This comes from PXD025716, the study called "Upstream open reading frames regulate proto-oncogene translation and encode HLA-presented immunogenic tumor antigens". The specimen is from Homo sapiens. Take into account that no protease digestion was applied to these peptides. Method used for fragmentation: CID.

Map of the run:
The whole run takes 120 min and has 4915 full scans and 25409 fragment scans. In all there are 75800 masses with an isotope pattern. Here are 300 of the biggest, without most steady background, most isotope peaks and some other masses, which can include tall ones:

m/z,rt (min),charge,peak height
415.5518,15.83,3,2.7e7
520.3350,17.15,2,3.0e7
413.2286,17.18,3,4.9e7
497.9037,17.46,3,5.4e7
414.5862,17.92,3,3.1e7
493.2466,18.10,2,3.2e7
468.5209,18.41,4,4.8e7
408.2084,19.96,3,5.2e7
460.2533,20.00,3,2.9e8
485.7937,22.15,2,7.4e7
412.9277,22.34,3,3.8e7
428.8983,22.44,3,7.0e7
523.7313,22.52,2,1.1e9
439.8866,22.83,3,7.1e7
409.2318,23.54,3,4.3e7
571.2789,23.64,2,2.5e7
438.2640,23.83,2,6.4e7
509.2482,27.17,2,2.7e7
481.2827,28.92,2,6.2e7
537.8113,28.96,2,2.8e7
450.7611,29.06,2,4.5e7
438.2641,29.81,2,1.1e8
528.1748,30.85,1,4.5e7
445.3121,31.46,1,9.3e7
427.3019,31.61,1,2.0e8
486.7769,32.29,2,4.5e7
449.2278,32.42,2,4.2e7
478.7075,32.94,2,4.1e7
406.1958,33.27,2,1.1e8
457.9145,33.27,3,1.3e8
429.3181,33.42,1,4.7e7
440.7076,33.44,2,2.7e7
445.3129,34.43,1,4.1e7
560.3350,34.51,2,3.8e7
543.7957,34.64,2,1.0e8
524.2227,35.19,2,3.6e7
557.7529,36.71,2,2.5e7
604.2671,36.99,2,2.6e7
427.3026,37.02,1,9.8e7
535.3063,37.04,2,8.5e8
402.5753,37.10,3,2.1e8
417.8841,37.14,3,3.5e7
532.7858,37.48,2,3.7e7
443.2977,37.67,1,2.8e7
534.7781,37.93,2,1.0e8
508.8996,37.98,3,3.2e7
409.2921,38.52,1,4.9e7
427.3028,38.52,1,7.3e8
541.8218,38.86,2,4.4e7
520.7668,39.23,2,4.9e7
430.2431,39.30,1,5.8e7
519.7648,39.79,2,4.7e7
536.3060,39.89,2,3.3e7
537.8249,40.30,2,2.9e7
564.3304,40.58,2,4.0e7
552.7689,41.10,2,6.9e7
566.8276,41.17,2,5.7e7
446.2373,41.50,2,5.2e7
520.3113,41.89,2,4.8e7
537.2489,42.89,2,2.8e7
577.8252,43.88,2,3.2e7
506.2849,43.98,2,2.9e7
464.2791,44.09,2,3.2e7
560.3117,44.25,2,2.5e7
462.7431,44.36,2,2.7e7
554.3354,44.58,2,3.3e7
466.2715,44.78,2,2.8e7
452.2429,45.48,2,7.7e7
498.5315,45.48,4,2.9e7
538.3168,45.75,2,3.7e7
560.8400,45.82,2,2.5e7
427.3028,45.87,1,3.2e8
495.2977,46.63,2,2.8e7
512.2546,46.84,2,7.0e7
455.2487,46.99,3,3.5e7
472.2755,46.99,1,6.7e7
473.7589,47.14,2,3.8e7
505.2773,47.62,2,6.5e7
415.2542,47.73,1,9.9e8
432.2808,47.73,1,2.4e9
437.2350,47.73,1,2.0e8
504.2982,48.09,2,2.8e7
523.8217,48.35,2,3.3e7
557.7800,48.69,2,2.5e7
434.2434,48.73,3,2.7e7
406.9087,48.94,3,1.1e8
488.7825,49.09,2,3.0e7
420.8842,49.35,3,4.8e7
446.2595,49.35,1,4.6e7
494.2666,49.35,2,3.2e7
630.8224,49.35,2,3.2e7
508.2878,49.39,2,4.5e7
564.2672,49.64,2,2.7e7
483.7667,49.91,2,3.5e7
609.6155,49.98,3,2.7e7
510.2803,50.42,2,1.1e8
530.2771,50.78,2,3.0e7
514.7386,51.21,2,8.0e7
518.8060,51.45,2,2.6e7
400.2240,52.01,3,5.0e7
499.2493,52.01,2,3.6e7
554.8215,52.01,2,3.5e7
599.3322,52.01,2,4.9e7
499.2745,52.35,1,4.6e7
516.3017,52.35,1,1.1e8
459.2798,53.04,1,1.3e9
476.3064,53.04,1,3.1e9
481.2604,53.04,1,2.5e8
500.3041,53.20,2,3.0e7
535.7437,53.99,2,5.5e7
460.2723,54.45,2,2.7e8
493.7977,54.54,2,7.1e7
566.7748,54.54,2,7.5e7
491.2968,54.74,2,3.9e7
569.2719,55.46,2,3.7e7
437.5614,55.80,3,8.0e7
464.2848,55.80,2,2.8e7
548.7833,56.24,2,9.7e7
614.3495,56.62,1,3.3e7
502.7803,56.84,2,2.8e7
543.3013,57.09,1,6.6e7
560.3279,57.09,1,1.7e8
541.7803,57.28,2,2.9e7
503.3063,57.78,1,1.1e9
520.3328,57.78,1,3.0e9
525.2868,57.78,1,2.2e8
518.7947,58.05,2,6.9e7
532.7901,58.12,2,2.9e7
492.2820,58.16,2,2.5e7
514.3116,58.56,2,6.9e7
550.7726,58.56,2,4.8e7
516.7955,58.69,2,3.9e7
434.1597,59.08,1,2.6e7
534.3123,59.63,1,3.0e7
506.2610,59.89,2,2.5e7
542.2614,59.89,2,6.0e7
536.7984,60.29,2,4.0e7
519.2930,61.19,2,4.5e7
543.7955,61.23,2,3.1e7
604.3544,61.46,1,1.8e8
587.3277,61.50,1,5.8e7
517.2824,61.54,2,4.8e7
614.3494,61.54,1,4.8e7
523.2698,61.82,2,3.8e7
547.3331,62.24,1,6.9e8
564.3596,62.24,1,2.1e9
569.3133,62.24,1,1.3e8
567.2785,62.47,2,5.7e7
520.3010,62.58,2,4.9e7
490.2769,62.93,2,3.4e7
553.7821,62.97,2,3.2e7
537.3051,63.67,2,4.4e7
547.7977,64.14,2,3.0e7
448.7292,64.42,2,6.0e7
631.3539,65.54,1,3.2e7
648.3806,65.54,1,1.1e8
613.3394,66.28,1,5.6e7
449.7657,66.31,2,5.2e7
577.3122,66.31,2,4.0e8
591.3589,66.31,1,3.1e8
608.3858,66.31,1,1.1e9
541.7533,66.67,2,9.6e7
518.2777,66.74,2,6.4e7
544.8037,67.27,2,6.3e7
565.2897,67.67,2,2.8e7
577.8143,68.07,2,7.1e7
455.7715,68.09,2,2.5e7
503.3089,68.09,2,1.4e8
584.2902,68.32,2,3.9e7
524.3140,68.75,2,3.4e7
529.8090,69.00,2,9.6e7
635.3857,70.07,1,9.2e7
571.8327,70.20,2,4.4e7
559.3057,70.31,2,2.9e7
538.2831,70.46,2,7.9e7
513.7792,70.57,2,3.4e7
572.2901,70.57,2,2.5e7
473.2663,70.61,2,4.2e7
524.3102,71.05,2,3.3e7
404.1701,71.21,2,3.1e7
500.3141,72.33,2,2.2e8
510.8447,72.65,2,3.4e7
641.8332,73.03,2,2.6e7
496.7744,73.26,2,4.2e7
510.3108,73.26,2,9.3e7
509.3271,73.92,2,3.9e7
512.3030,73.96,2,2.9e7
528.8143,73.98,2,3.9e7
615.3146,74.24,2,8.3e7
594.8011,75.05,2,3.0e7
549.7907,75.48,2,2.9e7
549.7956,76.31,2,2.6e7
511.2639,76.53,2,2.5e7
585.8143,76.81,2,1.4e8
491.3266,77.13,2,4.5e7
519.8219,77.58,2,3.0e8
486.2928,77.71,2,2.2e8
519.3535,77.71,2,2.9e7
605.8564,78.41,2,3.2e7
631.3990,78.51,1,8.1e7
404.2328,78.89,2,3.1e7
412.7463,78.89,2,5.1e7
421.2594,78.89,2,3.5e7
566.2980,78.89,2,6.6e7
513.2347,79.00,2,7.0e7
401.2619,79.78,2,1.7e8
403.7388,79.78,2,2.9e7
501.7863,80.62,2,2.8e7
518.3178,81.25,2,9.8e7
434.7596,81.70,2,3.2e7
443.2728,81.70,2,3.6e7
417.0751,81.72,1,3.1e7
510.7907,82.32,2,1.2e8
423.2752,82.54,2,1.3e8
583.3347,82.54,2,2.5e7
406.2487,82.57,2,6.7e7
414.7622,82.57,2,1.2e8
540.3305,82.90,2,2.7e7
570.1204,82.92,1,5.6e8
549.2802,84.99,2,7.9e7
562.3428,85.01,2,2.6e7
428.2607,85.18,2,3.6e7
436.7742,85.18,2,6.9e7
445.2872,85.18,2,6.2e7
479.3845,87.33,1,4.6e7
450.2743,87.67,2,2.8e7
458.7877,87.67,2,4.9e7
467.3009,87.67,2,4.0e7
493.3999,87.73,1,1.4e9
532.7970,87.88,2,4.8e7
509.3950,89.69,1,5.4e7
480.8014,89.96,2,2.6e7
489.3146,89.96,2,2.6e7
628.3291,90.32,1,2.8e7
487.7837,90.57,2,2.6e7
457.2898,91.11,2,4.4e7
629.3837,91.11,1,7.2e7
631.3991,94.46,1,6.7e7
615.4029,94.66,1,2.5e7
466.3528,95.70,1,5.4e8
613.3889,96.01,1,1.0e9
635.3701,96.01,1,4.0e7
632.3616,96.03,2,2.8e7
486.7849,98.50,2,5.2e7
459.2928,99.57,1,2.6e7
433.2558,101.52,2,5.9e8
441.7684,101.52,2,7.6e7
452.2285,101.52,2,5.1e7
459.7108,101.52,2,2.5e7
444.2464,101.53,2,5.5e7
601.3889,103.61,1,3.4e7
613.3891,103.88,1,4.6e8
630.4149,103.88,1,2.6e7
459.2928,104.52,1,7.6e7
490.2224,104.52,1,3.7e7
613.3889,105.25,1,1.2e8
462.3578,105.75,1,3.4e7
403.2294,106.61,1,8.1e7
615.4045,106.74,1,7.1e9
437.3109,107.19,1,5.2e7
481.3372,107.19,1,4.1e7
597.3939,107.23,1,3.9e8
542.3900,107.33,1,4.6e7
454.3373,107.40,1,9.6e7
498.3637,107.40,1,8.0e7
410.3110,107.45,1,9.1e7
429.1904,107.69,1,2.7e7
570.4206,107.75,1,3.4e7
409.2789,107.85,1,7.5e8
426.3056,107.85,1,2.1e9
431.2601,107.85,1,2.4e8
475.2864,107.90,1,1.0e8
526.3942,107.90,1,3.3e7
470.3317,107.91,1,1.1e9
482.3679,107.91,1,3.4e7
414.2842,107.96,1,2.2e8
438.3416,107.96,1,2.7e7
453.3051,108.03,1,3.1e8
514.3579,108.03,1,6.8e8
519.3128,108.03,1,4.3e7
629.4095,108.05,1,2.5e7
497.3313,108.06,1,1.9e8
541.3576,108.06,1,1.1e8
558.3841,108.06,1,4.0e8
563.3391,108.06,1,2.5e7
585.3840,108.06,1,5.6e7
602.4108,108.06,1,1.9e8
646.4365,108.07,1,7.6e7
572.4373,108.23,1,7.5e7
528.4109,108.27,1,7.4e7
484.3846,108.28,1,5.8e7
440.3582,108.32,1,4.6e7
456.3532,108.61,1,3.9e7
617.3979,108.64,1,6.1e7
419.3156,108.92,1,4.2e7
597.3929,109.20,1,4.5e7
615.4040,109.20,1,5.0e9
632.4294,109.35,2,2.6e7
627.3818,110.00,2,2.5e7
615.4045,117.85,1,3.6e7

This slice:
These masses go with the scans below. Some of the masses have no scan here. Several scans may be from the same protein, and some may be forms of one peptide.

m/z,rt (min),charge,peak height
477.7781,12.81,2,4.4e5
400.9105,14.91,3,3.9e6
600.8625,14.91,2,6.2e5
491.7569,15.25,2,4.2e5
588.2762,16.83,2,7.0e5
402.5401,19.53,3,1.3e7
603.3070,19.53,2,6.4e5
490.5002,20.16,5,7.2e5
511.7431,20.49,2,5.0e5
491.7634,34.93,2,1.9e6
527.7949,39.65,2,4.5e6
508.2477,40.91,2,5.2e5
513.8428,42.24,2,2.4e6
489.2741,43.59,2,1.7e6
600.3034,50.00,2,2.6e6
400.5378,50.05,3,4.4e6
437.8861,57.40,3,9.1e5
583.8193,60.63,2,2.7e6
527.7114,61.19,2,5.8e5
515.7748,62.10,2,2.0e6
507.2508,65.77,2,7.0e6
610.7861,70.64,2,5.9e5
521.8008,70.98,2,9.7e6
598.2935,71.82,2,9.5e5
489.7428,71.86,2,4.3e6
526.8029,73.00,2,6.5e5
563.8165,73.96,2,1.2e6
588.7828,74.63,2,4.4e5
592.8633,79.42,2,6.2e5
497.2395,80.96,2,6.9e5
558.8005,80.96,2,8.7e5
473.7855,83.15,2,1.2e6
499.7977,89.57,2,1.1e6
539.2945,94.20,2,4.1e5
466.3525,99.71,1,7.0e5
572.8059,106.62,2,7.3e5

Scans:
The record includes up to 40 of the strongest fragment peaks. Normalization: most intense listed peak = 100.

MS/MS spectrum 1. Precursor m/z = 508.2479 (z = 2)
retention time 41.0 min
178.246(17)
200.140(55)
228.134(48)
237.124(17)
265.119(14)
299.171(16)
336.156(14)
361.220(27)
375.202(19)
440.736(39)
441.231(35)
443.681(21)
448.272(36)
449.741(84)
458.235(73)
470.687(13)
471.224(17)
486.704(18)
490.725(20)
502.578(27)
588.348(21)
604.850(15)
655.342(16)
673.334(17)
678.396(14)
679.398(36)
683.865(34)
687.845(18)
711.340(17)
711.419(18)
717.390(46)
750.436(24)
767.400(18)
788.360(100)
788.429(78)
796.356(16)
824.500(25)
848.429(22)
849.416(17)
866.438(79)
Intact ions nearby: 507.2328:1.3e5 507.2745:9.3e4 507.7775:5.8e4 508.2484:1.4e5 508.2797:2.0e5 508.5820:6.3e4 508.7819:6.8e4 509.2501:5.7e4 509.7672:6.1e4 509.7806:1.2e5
Ion assignments:
336.156: y3
673.334: y6
788.360: y7
228.134: b2
866.438: b8
848.429: b8-H2O
849.416: b8-NH3
200.140: a2
Hits:
1) NLDVHTSVM	99%
Apparently also in the isolation window: NLAENISRV (2+), giving b3 299.171, y3 361.220, y5 588.348, b6 655.342, y6 717.390, y7 788.429

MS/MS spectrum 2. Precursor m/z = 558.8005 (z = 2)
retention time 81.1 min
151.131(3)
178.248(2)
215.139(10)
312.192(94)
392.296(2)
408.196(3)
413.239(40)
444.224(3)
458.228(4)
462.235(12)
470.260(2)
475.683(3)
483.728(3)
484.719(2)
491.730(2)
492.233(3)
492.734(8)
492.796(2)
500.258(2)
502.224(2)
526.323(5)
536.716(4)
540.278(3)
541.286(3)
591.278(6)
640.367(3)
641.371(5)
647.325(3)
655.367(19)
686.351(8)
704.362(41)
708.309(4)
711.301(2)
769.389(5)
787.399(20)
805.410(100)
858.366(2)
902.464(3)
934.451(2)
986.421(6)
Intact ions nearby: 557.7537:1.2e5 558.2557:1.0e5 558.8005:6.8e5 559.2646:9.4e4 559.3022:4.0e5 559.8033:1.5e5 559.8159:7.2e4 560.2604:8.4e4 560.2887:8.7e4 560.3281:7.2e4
Ion assignments:
215.139: y2
312.192: y3
413.239: y4
526.323: y5
655.367: y6
462.235: b5
591.278: b6
704.362: b7
805.410: b8
902.464: b9
444.224: b5-H2O
686.351: b7-H2O
787.399: b8-H2O
Hits:
1) SLGGFEITPPV	99%

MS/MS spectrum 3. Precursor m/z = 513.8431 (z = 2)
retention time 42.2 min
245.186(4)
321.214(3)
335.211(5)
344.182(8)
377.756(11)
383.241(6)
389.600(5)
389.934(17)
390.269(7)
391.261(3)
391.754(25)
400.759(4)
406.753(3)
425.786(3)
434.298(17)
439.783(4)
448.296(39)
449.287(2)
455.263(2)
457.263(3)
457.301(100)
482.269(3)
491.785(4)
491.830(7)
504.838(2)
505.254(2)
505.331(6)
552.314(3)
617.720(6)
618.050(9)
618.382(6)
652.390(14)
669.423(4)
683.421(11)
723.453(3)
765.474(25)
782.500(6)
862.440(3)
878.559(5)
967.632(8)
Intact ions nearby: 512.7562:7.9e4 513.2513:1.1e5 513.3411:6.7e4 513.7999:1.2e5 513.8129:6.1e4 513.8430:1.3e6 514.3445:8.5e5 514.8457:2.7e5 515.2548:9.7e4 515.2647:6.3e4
Ion assignments:
245.186: y2
335.211: b6^2
782.500: b7
391.754: b7^2
448.296: b8^2
652.390: b6-NH3
765.474: b7-NH3
383.241: b7-NH3^2
878.559: b8-NH3
439.783: b8-NH3^2
504.838: precursor-H2O^2
505.331: precursor-NH3^2
Hits:
1) RRVGTVLLI	90%

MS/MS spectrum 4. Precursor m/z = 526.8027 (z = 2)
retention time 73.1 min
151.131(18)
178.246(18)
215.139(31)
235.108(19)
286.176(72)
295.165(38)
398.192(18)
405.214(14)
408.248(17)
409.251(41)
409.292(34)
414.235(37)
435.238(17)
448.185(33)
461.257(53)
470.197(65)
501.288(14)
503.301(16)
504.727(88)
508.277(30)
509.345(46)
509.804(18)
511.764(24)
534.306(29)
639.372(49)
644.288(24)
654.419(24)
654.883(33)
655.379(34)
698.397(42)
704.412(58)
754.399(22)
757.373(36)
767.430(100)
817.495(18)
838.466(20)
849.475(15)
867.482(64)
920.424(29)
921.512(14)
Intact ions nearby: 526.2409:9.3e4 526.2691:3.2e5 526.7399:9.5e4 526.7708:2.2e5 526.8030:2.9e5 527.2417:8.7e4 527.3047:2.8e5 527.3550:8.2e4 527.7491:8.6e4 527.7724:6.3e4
Ion assignments:
215.139: y2
286.176: y3
414.235: y4
639.372: b6
767.430: b7
838.466: b8
508.277: b5-H2O
Hits:
1) SLPEVLQAPV	90%

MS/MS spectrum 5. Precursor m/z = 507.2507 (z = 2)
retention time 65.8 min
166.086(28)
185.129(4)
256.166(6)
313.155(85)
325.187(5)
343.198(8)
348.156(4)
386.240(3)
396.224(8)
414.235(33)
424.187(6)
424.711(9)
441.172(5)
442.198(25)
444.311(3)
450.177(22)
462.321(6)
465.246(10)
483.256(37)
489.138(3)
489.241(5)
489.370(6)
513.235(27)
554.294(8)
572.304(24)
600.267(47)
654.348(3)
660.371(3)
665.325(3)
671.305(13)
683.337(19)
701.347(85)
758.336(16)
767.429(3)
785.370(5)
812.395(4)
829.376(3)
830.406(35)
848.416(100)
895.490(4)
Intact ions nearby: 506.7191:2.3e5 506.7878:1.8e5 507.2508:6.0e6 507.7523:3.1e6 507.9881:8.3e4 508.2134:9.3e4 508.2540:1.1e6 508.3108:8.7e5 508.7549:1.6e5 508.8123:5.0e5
Ion assignments:
166.086: y1
313.155: y2
442.198: y3
513.235: y4
600.267: y5
671.305: y6
758.336: y7
829.376: y8
185.129: b2
256.166: b3
343.198: b4
414.235: b5
572.304: b7
701.347: b8
848.416: b9
424.187: y3-H2O
325.187: b4-H2O
396.224: b5-H2O
483.256: b6-H2O
554.294: b7-H2O
683.337: b8-H2O
830.406: b9-H2O
386.240: a5
348.156: internal AEF
Hits:
1) LAASASAEFF	99%

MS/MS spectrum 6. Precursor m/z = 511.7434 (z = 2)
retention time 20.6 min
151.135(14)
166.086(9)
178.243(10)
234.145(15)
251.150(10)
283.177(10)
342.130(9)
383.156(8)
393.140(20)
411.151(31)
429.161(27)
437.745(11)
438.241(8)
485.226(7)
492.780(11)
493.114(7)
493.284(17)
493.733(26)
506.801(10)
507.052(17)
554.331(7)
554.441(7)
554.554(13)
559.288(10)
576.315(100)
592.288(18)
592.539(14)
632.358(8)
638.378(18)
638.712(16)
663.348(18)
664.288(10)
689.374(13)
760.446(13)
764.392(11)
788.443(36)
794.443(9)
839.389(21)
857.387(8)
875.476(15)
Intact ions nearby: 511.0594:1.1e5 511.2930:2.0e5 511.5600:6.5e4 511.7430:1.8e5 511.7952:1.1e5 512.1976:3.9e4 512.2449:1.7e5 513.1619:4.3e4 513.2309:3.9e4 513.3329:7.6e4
Ion assignments:
166.086: y1
576.315: y5
663.348: y6
764.392: y7
559.288: y5-NH3
342.130: b3-H2O
429.161: b4-H2O
839.389: b8-H2O
283.177: internal PGK
Hits:
1) EETSPGKQF	99%
Apparently also in the isolation window: ARFTGVGVSK (2+), giving y2 234.145, b7 689.374, b8 788.443, y8 794.443, b9 875.476

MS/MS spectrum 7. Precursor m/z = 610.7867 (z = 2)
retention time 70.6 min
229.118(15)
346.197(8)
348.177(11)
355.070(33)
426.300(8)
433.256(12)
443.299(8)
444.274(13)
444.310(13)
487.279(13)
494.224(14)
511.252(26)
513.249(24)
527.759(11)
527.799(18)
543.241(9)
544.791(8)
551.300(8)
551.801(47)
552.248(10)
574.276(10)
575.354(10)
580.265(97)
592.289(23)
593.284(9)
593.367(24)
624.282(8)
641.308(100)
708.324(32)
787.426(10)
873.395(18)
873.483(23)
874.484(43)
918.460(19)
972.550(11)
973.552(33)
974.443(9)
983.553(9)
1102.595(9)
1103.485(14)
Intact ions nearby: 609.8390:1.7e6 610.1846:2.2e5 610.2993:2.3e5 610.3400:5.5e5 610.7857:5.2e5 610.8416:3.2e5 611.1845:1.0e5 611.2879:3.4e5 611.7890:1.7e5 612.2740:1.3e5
Ion assignments:
348.177: y3
580.265: y5
708.324: y6
918.460: y8
513.249: b5
641.308: b6
873.395: b8
974.443: b9
1103.485: b10
229.118: y2-H2O
624.282: b6-NH3
Hits:
1) GMNPIQTMTEV	99%

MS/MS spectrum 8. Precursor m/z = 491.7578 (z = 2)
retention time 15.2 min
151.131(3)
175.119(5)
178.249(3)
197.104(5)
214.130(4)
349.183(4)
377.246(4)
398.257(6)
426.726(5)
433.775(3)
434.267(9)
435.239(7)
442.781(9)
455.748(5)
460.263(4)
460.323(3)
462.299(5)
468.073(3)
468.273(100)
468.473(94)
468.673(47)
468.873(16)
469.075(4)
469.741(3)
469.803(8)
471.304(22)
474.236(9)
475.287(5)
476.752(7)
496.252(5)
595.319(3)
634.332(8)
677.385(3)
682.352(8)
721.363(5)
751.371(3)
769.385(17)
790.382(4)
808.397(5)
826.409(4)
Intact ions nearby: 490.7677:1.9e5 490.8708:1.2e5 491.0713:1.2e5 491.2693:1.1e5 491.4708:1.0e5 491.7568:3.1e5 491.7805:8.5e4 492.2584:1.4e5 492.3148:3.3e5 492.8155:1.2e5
Ion assignments:
175.119: y1
349.183: y3
496.252: y4
595.319: y5
682.352: y6
769.385: y7
214.130: b2
634.332: b6
721.363: b7
808.397: b8
751.371: y7-H2O
197.104: b2-NH3
790.382: b8-H2O
Hits:
1) GRSSVFSSR	99%

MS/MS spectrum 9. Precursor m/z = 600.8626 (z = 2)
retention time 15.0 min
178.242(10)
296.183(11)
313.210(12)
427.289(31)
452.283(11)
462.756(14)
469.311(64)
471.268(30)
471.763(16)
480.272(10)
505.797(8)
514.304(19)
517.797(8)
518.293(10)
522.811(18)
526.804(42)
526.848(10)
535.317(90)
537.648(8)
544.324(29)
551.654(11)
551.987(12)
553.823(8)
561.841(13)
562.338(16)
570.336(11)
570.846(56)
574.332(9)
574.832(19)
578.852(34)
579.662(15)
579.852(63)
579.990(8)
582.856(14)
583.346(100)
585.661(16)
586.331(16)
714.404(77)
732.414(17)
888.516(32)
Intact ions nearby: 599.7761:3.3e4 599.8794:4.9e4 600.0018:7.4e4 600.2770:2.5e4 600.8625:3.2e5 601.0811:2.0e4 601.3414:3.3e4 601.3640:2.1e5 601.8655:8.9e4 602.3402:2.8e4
Ion assignments:
732.414: y6
888.516: y7
522.811: y8^2
313.210: b2
469.311: b3
471.268: b7^2
535.317: b8^2
714.404: y6-H2O
514.304: y8-NH3^2
296.183: b2-NH3
452.283: b3-NH3
462.756: b7-NH3^2
526.804: b8-NH3^2
Hits:
1) RRRELTEKL	98%

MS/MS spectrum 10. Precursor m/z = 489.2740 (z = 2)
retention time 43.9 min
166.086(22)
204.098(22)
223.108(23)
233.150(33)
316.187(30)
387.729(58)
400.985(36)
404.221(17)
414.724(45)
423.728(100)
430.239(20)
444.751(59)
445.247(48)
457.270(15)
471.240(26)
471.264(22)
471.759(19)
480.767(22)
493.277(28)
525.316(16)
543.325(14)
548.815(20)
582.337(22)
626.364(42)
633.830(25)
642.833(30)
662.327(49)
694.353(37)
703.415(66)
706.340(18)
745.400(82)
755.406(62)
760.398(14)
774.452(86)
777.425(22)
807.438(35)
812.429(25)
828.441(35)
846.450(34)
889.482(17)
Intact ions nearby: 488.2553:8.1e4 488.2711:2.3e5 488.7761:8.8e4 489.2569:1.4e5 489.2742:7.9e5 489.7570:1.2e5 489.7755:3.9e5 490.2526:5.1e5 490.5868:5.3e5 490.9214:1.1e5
Ion assignments:
233.150: y2
525.316: b5
582.337: b6
745.400: b7
846.450: b8
423.728: b8^2
828.441: b8-H2O
414.724: b8-H2O^2
480.767: precursor-NH3^2
Hits:
1) SRLPAGYTL	99%
Apparently also in the isolation window: AELRGVEGF (2+), giving y1 166.086, y2 223.108, b6 626.364, b7 755.406, y7 777.425, b8 812.429

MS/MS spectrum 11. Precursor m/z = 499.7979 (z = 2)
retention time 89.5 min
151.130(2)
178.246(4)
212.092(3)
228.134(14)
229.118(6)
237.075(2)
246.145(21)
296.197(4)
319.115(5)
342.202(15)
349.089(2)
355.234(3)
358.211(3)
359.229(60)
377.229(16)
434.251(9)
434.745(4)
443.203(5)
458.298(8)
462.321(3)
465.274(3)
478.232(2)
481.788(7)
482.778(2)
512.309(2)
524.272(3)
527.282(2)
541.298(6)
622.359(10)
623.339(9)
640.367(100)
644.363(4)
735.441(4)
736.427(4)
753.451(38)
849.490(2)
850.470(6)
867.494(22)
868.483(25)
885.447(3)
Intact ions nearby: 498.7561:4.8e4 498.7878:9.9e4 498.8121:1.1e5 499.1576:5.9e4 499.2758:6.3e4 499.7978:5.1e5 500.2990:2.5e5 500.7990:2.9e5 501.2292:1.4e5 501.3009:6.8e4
Ion assignments:
246.145: y2
359.229: y3
458.298: y4
644.363: y6
355.234: b3
541.298: b5
640.367: b6
753.451: b7
867.494: b8
228.134: y2-H2O
229.118: y2-NH3
342.202: y3-NH3
512.309: y5-NH3
524.272: b5-NH3
622.359: b6-H2O
623.339: b6-NH3
735.441: b7-H2O
736.427: b7-NH3
849.490: b8-H2O
850.470: b8-NH3
Hits:
1) QLIDAVLNL	99%

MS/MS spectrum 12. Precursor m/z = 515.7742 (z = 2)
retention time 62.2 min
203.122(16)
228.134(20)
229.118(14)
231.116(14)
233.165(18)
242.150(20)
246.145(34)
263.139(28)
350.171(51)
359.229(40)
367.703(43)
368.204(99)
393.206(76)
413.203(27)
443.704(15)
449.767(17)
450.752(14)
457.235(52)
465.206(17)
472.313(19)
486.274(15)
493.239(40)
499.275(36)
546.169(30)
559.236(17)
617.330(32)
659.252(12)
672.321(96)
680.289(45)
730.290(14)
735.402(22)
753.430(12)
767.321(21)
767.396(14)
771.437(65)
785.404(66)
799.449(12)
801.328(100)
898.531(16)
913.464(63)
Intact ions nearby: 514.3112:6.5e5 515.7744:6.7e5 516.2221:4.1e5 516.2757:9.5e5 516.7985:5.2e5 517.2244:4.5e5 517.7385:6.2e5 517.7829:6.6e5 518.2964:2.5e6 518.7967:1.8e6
Ion assignments:
246.145: y2
359.229: y3
229.118: b2
672.321: b6
785.404: b7
913.464: b8
228.134: y2-H2O
767.396: b7-H2O
Hits:
1) DLLDQSIQV	95%

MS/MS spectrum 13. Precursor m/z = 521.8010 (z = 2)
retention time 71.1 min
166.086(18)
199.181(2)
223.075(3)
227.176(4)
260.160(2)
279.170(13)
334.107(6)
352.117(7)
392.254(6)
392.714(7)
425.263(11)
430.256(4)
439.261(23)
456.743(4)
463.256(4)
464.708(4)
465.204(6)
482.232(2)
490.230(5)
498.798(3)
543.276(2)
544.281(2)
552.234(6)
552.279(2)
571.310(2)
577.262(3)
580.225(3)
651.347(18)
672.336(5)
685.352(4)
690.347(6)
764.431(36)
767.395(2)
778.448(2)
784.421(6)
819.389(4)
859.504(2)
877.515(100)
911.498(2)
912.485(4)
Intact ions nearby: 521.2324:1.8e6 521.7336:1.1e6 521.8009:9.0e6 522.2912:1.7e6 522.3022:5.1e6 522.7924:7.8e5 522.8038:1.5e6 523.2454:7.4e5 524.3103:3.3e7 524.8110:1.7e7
Ion assignments:
166.086: y1
279.170: y2
392.254: y3
552.279: b5
651.347: b6
764.431: b7
877.515: b8
439.261: b8^2
859.504: b8-H2O
430.256: b8-H2O^2
199.181: internal LL-CO
227.176: internal LL
Hits:
1) AETHIVLLF	99%
Apparently also in the isolation window: NFDLSIEGM[+15.9949] (2+), giving y2 223.075, y3 352.117, y4 465.204, b4 490.230, y5 552.234, b5 577.262, b6 690.347, b7 819.389

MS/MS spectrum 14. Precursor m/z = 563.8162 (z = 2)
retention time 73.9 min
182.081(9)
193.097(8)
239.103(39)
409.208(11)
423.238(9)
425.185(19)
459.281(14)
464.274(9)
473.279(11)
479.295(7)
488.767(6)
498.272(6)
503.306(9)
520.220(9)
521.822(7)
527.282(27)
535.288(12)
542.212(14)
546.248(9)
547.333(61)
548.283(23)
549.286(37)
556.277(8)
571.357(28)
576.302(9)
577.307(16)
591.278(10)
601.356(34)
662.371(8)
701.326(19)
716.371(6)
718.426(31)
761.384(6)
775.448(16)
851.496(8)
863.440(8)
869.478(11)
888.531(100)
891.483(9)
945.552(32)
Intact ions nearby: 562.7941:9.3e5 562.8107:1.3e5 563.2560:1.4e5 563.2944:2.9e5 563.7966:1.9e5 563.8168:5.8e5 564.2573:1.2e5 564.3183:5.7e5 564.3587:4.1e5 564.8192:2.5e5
Ion assignments:
182.081: y1
239.103: y2
409.208: y4
556.277: y5
869.478: y8
571.357: b5
718.426: b6
775.448: b7
888.531: b8
945.552: b9
473.279: b9^2
464.274: b9-H2O^2
Hits:
1) TRISIFGLGY	99%

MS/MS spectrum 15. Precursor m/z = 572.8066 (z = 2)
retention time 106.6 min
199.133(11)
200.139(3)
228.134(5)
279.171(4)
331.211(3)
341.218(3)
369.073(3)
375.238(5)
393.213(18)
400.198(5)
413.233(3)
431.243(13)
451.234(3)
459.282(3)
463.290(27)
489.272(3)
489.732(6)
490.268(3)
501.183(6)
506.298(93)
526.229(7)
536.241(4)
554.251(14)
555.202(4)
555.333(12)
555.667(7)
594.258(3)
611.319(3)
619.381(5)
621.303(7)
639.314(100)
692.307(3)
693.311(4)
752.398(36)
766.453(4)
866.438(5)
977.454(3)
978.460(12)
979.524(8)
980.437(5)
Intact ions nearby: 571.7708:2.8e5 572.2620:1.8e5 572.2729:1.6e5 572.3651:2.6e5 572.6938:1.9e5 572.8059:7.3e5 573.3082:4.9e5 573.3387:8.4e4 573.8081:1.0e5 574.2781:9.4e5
Ion assignments:
279.171: y2
393.213: y3
506.298: y4
619.381: y5
766.453: y6
526.229: b4
639.314: b5
752.398: b6
866.438: b7
979.524: b8
489.272: y4-NH3
621.303: b5-H2O
611.319: a5
200.139: internal LN-CO
228.134: internal LN
341.218: internal ILN
Hits:
1) SYQFILNLF	99%

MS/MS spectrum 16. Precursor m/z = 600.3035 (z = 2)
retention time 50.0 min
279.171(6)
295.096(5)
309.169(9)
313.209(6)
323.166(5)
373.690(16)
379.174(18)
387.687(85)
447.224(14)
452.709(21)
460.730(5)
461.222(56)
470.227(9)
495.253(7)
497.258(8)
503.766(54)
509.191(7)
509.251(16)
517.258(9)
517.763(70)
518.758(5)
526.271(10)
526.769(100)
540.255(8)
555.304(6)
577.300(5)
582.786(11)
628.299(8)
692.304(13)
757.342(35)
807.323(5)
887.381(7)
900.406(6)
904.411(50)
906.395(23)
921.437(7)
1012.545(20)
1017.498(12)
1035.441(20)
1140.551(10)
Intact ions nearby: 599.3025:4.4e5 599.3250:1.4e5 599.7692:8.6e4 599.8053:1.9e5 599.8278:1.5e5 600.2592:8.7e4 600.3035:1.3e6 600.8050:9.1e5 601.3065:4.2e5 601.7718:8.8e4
Ion assignments:
279.171: y2
313.209: b2
323.166: b5^2
387.687: b6^2
921.437: b7
461.222: b7^2
517.763: b8^2
497.258: b4-NH3
628.299: b5-NH3
757.342: b6-NH3
379.174: b6-NH3^2
904.411: b7-NH3
452.709: b7-NH3^2
1017.498: b8-NH3
509.251: b8-NH3^2
Hits:
1) RRSNMEFLF	99%

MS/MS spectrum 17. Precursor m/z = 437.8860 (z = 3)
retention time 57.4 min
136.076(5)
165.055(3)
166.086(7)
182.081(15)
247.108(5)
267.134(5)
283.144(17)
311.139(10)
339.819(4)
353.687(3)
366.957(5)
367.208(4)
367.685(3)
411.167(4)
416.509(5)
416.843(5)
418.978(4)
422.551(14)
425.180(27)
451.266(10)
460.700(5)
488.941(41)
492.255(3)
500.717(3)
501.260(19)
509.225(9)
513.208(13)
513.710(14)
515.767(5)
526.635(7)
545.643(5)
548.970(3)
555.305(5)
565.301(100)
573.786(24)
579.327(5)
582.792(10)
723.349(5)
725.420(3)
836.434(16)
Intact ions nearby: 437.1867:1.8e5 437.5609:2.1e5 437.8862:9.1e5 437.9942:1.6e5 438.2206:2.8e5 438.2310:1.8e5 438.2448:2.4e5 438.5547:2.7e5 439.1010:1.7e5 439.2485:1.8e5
Ion assignments:
166.086: y1
501.260: y8^2
582.792: y9^2
311.139: b2
492.255: b8^2
573.786: b9^2
283.144: a2
136.076: imm Y
Hits:
1) FYLKMKGDYF	90%

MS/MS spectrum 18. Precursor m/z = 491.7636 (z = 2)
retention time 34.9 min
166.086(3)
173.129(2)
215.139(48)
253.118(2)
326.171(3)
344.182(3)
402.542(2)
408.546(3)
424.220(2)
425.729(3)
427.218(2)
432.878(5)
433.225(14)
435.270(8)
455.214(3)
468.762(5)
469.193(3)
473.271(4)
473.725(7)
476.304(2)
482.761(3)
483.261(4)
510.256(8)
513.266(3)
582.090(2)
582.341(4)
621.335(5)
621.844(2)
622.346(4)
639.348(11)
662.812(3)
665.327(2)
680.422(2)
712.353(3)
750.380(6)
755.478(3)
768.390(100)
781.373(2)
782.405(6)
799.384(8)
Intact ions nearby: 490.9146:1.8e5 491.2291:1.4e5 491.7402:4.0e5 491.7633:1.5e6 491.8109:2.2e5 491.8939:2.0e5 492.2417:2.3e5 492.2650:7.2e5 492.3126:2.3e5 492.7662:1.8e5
Ion assignments:
215.139: y2
344.182: y3
782.405: y7
639.348: b6
768.390: b7
433.225: b8^2
326.171: y3-H2O
621.335: b6-H2O
750.380: b7-H2O
424.220: b8-H2O^2
173.129: a2
482.761: precursor-H2O^2
Hits:
1) SLSHTIEPV	99%

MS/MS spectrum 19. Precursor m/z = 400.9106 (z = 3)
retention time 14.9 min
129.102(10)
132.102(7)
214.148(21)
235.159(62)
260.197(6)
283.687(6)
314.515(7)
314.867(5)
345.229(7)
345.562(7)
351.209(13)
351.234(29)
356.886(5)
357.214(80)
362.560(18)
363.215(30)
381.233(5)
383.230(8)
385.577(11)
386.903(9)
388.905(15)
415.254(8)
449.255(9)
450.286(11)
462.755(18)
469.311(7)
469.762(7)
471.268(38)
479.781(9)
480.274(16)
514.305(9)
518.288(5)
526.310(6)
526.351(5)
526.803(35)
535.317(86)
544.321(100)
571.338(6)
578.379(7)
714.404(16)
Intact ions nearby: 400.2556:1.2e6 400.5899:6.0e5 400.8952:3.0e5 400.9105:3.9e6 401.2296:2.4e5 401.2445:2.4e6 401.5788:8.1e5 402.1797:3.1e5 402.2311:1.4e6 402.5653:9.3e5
The same neutral mass as scan 9, at another charge and at about the same time. Shared peaks include scan 9's b3, b7^2 and b8^2.
Ion assignments:
132.102: y1
260.197: y2
469.311: b3
235.159: b3^2
471.268: b7^2
535.317: b8^2
714.404: y6-H2O
514.305: y8-NH3^2
462.755: b7-NH3^2
526.310: b8-H2O^2
526.803: b8-NH3^2
Hits:
1) RRRELTEKL	90%

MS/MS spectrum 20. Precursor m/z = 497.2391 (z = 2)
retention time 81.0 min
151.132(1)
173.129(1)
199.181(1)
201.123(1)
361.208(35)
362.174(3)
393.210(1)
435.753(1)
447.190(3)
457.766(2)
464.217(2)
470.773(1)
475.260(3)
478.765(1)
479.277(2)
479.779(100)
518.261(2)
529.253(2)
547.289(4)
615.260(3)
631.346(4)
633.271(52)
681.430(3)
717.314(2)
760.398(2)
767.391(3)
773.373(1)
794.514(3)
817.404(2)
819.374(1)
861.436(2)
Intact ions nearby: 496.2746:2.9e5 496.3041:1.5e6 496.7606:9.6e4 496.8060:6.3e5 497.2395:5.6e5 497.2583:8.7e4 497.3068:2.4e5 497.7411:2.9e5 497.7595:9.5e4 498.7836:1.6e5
Ion assignments:
361.208: y4
547.289: y5
201.123: b2
447.190: b4
633.271: b5
819.374: b7
615.260: b5-H2O
173.129: a2
Hits:
1) SLDMWSVGV	99%

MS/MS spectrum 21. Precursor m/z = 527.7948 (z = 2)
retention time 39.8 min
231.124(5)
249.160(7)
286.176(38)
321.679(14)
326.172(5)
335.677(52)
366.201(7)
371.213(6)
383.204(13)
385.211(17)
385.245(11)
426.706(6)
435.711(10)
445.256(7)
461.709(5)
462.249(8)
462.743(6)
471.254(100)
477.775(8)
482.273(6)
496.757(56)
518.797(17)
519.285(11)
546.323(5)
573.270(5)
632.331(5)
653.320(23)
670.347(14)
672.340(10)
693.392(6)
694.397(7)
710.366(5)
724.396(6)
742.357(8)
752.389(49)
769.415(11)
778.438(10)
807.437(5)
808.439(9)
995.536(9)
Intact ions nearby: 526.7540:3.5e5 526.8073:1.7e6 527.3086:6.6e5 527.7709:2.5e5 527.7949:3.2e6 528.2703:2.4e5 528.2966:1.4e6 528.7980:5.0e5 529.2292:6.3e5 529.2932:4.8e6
Ion assignments:
286.176: y3
385.245: y4
670.347: b5
335.677: b5^2
769.415: b6
385.211: b6^2
462.249: b8^2
653.320: b5-NH3
752.389: b6-NH3
519.285: precursor-NH3^2
326.172: internal PEV
Hits:
1) RRMPEVPGL	90%
Apparently also in the isolation window: ALQEMVHQV (2+), giving y3 383.204, y4 482.273, b5 573.270, b6 672.340, y6 742.357

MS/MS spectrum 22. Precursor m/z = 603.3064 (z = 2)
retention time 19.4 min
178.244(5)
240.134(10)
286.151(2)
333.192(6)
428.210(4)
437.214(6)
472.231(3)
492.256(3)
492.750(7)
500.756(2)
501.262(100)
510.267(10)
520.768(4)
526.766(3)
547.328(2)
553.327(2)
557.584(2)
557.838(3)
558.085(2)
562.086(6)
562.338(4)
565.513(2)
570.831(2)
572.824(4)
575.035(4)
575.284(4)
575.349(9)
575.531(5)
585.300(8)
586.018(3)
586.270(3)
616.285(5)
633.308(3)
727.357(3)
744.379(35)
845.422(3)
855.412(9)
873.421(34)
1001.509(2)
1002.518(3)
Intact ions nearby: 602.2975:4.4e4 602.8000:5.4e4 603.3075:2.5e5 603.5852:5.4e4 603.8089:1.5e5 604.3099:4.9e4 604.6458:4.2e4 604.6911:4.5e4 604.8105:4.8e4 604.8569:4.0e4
Ion assignments:
333.192: y2
286.151: b2
472.231: b3
616.285: b5
744.379: b6
873.421: b7
437.214: b7^2
1001.509: b8
501.262: b8^2
727.357: b6-NH3
855.412: b7-H2O
428.210: b7-H2O^2
492.256: b8-H2O^2
492.750: b8-NH3^2
845.422: a7
1002.518: b8 13C
Hits:
1) REWSGKEKW	99%

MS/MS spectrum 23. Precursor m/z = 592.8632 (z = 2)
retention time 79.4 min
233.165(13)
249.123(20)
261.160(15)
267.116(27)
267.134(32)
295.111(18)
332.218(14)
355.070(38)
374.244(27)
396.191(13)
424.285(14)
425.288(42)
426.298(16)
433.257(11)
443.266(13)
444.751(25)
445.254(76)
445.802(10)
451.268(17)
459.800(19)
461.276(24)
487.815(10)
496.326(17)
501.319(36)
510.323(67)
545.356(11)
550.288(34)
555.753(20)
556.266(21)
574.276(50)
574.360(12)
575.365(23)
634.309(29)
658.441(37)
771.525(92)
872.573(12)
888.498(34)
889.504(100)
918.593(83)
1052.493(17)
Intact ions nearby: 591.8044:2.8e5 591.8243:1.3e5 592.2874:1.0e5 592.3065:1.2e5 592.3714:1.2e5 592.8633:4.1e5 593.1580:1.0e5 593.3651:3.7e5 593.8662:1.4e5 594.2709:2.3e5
Ion assignments:
267.134: y2
545.356: b4
658.441: b5
771.525: b6
918.593: b7
459.800: b7^2
510.323: b8^2
249.123: y2-H2O
396.191: y3-H2O
501.319: b8-H2O^2
374.244: internal FLL
Hits:
1) KRFLLLFTF	99%

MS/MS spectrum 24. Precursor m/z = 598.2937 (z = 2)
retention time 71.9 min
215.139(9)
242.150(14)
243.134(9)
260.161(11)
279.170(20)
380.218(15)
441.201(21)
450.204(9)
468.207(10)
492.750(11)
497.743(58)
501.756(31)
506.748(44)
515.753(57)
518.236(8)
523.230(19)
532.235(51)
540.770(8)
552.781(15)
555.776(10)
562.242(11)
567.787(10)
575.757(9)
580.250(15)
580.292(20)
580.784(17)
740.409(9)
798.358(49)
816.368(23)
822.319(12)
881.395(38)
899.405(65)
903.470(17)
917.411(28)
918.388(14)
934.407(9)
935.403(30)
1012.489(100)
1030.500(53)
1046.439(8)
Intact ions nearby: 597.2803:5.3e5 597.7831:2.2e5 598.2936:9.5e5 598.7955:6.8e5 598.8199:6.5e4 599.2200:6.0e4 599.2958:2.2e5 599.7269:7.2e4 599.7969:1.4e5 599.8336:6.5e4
Ion assignments:
279.170: y2
380.218: y3
740.409: y6
903.470: y7
816.368: b6
917.411: b7
1030.500: b8
515.753: b8^2
798.358: b6-H2O
899.405: b7-H2O
450.204: b7-H2O^2
1012.489: b8-H2O
506.748: b8-H2O^2
215.139: internal TL
Hits:
1) EYYRGFTLF	99%

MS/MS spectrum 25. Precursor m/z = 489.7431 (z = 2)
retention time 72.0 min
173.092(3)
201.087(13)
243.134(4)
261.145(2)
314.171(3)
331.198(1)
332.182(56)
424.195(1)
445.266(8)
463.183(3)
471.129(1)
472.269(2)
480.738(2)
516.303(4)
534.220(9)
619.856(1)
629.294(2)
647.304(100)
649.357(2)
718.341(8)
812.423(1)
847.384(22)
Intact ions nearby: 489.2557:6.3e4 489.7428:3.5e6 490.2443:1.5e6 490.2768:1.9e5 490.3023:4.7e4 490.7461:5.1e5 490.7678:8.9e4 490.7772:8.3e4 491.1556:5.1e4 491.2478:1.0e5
Ion assignments:
261.145: y2
332.182: y3
445.266: y4
516.303: y5
463.183: b4
534.220: b5
647.304: b6
718.341: b7
847.384: b8
243.134: y2-H2O
314.171: y3-H2O
629.294: b6-H2O
480.738: precursor-H2O^2
173.092: internal EA-CO
201.087: internal EA
Hits:
1) AFDEAIAEL	99%

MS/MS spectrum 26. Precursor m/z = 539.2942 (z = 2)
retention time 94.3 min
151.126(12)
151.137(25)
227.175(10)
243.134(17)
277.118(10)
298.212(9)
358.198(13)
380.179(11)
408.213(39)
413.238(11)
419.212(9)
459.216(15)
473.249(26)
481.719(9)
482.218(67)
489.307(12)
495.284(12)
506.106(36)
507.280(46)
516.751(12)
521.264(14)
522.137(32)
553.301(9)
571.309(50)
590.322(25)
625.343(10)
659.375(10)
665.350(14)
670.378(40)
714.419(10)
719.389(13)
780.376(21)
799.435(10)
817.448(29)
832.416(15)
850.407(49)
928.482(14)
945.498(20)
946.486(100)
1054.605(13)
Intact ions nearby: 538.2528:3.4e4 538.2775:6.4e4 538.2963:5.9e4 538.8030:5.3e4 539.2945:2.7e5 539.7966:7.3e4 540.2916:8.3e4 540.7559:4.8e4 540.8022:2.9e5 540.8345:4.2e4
Ion assignments:
408.213: y3
507.280: y4
665.350: y6
780.376: y7
298.212: b3
413.238: b4
571.309: b6
670.378: b7
817.448: b8
946.486: b9
243.134: y2-H2O
590.322: y5-H2O
553.301: b6-H2O
799.435: b8-H2O
928.482: b9-H2O
227.175: internal LL
277.118: internal FE
Hits:
1) ALLDGTVFEI	99%

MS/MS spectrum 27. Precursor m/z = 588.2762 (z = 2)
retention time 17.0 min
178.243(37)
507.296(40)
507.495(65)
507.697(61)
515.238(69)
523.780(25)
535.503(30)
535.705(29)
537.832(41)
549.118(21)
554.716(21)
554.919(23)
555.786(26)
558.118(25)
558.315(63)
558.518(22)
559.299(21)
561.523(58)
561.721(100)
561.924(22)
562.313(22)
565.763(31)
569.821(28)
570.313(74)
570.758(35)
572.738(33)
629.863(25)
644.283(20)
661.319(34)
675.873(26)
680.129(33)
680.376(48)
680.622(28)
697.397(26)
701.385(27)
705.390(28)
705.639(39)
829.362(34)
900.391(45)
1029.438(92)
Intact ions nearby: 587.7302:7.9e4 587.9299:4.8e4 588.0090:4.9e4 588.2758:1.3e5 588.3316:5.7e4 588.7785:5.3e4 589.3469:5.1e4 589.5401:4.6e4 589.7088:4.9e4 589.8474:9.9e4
Ion assignments:
661.319: y6
515.238: b4
644.283: b5
829.362: b7
900.391: b8
1029.438: b9
Hits:
1) GRWDEANAEK	99%

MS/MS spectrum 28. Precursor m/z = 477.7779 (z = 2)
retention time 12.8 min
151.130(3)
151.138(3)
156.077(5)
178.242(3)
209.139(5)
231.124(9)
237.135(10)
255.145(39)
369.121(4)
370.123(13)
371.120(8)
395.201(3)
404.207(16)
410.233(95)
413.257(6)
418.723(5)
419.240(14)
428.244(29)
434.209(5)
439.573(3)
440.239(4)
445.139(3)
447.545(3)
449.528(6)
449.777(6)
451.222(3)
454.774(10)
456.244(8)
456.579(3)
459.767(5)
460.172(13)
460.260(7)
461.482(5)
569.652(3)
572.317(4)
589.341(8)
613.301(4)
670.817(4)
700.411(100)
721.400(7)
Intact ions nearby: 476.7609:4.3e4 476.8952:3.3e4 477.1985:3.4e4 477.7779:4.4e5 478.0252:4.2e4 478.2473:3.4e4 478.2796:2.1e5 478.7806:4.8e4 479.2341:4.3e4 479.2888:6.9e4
Ion assignments:
255.145: y2
572.317: b6
700.411: b7
419.240: b8^2
237.135: y2-H2O
410.233: b8-H2O^2
Hits:
1) GRSGLTKHV	90%

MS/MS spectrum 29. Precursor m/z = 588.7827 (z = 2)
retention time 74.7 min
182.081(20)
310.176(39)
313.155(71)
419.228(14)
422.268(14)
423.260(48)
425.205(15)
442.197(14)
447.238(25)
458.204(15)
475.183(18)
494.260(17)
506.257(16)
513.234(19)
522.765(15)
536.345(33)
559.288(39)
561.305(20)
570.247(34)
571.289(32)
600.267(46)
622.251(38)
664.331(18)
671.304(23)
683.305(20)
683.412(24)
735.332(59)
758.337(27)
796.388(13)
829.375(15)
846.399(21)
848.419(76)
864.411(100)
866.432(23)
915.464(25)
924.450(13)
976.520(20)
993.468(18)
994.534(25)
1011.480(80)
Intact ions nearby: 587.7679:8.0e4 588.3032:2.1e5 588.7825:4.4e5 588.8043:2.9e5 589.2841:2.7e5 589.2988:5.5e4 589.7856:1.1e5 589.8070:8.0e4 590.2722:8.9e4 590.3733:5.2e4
Against scan 5, the neutral mass is about 163.06 Da heavier. Shared peaks include scan 5's y2, y3, y4, y5, y6, y7 and y8. Shifted by that mass: that scan's b3 to 419.228 (b4 here), b4 to 506.257 (b5 here), b8 to 864.411 (b9 here), b9 to 1011.480 (b10 here).
Ion assignments:
313.155: y2
442.197: y3
513.234: y4
600.267: y5
671.304: y6
758.337: y7
829.375: y8
419.228: b4
506.257: b5
664.331: b7
864.411: b9
1011.480: b10
559.288: b6-H2O
846.399: b9-H2O
993.468: b10-H2O
Hits:
1) YLAASASAEFF	99%
Apparently also in the isolation window: EESFFILKY (2+), giving y1 182.081, y2 310.176, y3 423.260, y4 536.345, y5 683.412, b7 866.432

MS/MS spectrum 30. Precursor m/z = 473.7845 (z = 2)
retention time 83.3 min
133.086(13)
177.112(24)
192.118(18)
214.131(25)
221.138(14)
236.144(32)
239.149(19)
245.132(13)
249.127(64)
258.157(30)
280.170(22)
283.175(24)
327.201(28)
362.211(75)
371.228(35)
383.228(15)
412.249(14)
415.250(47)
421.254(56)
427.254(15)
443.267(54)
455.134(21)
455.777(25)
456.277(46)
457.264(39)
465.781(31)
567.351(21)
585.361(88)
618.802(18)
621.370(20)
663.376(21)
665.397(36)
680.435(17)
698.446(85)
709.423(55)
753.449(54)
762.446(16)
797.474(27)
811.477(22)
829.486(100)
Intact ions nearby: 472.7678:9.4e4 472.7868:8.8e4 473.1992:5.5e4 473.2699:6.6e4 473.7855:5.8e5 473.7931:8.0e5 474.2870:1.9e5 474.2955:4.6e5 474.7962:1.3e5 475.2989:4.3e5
Ion assignments:
249.127: y2
362.211: y3
663.376: y6
762.446: y7
371.228: b4
585.361: b6
698.446: b7
829.486: b8
567.351: b6-H2O
680.435: b7-H2O
811.477: b8-H2O
Hits:
1) ALVSTIIMV	99%

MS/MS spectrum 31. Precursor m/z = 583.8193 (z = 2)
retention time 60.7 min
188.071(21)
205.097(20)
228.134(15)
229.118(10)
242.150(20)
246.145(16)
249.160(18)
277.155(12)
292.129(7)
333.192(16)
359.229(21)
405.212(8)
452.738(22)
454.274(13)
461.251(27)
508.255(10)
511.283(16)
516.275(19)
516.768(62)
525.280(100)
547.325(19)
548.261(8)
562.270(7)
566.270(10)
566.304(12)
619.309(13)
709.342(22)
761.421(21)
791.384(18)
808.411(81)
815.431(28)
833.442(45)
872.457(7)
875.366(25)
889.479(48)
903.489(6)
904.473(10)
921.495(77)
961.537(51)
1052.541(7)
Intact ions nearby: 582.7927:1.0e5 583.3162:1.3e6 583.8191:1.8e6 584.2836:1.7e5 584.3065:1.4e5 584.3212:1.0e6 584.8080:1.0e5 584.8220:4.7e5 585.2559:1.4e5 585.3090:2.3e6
Ion assignments:
246.145: y2
359.229: y3
562.270: b4
709.342: b5
808.411: b6
921.495: b7
461.251: b7^2
525.280: b8^2
228.134: y2-H2O
229.118: y2-NH3
791.384: b6-NH3
903.489: b7-H2O
904.473: b7-NH3
452.738: b7-NH3^2
516.275: b8-H2O^2
516.768: b8-NH3^2
242.150: internal LQ
Hits:
1) QRYNFVLQV	99%

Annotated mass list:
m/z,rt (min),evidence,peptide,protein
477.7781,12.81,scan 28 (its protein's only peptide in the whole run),GRSGLTKHV,ZNF121 (rests on one peptide)
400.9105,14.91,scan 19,RRRELTEKL,FOSL2
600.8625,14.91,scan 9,RRRELTEKL,FOSL2
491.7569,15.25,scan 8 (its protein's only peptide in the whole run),GRSSVFSSR,ADGRG5 (rests on one peptide)
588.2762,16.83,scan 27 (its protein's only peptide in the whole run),GRWDEANAEK,OSBP (rests on one peptide)
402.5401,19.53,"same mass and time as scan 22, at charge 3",REWSGKEKW,PBXIP1
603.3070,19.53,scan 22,REWSGKEKW,PBXIP1
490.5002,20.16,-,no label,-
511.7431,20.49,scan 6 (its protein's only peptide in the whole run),EETSPGKQF,TNRC18 (rests on one peptide)
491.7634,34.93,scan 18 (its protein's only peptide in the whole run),SLSHTIEPV,MCM3AP (rests on one peptide)
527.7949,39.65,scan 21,RRMPEVPGL,VPS16
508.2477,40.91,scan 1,NLDVHTSVM,CHMP1A
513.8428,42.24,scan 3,RRVGTVLLI,LRBA
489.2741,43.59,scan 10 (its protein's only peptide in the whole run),SRLPAGYTL,ATXN1L (rests on one peptide)
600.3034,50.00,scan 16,RRSNMEFLF,MAGT1
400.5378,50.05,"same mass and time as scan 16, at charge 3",RRSNMEFLF,MAGT1
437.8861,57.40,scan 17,FYLKMKGDYF,YWHAB (or a close relative)
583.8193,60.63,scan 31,QRYNFVLQV,MMRN1
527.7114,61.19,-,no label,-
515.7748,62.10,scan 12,DLLDQSIQV,LRBA
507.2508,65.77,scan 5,LAASASAEFF,SLC25A3
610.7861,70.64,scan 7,GMNPIQTMTEV,CCT5
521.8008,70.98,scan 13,AETHIVLLF,MAGT1
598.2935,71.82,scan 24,EYYRGFTLF,CLK3
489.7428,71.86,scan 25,AFDEAIAEL,YWHAB (or a close relative)
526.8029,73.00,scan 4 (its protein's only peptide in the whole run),SLPEVLQAPV,TREML1 (rests on one peptide)
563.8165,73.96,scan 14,TRISIFGLGY,PIEZO1
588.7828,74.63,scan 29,YLAASASAEFF,SLC25A3
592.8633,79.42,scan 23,KRFLLLFTF,DDX18
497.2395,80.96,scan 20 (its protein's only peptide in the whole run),SLDMWSVGV,PRKD2 (or a close relative) (rests on one peptide)
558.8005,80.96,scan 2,SLGGFEITPPV,NPM1
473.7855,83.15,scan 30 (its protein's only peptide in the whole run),ALVSTIIMV,ORAI2 (rests on one peptide)
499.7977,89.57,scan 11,QLIDAVLNL,INTS1
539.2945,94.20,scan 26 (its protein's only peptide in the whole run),ALLDGTVFEI,DGCR6L (or a close relative) (rests on one peptide)
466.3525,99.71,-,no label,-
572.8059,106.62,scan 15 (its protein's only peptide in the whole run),SYQFILNLF,TAF1B (rests on one peptide)

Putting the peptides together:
- Scans 3 and 12: 2 peptides of Lipopolysaccharide-responsive and beige-like anchor protein (LRBA, P50851). These scans cover residues 609-617 and 2588-2596 of its 2863 residues.
- Scans 5 and 29: 2 peptides of Solute carrier family 25 member 3 (SLC25A3, Q00325). These scans cover residues 165-175 of its 362 residues.
- Scans 13 and 16: 2 peptides of Dolichyl-diphosphooligosaccharide--protein glycosyltransferase subunit MAGT1 (MAGT1, Q9H0U3). These scans cover residues 206-214 and 267-275 of its 335 residues.
- Scans 17 and 25: 2 peptides of 14-3-3 protein beta/alpha (YWHAB, P31946). These scans cover residues 119-128 and 197-205 of its 246 residues. Each could also come from a close relative.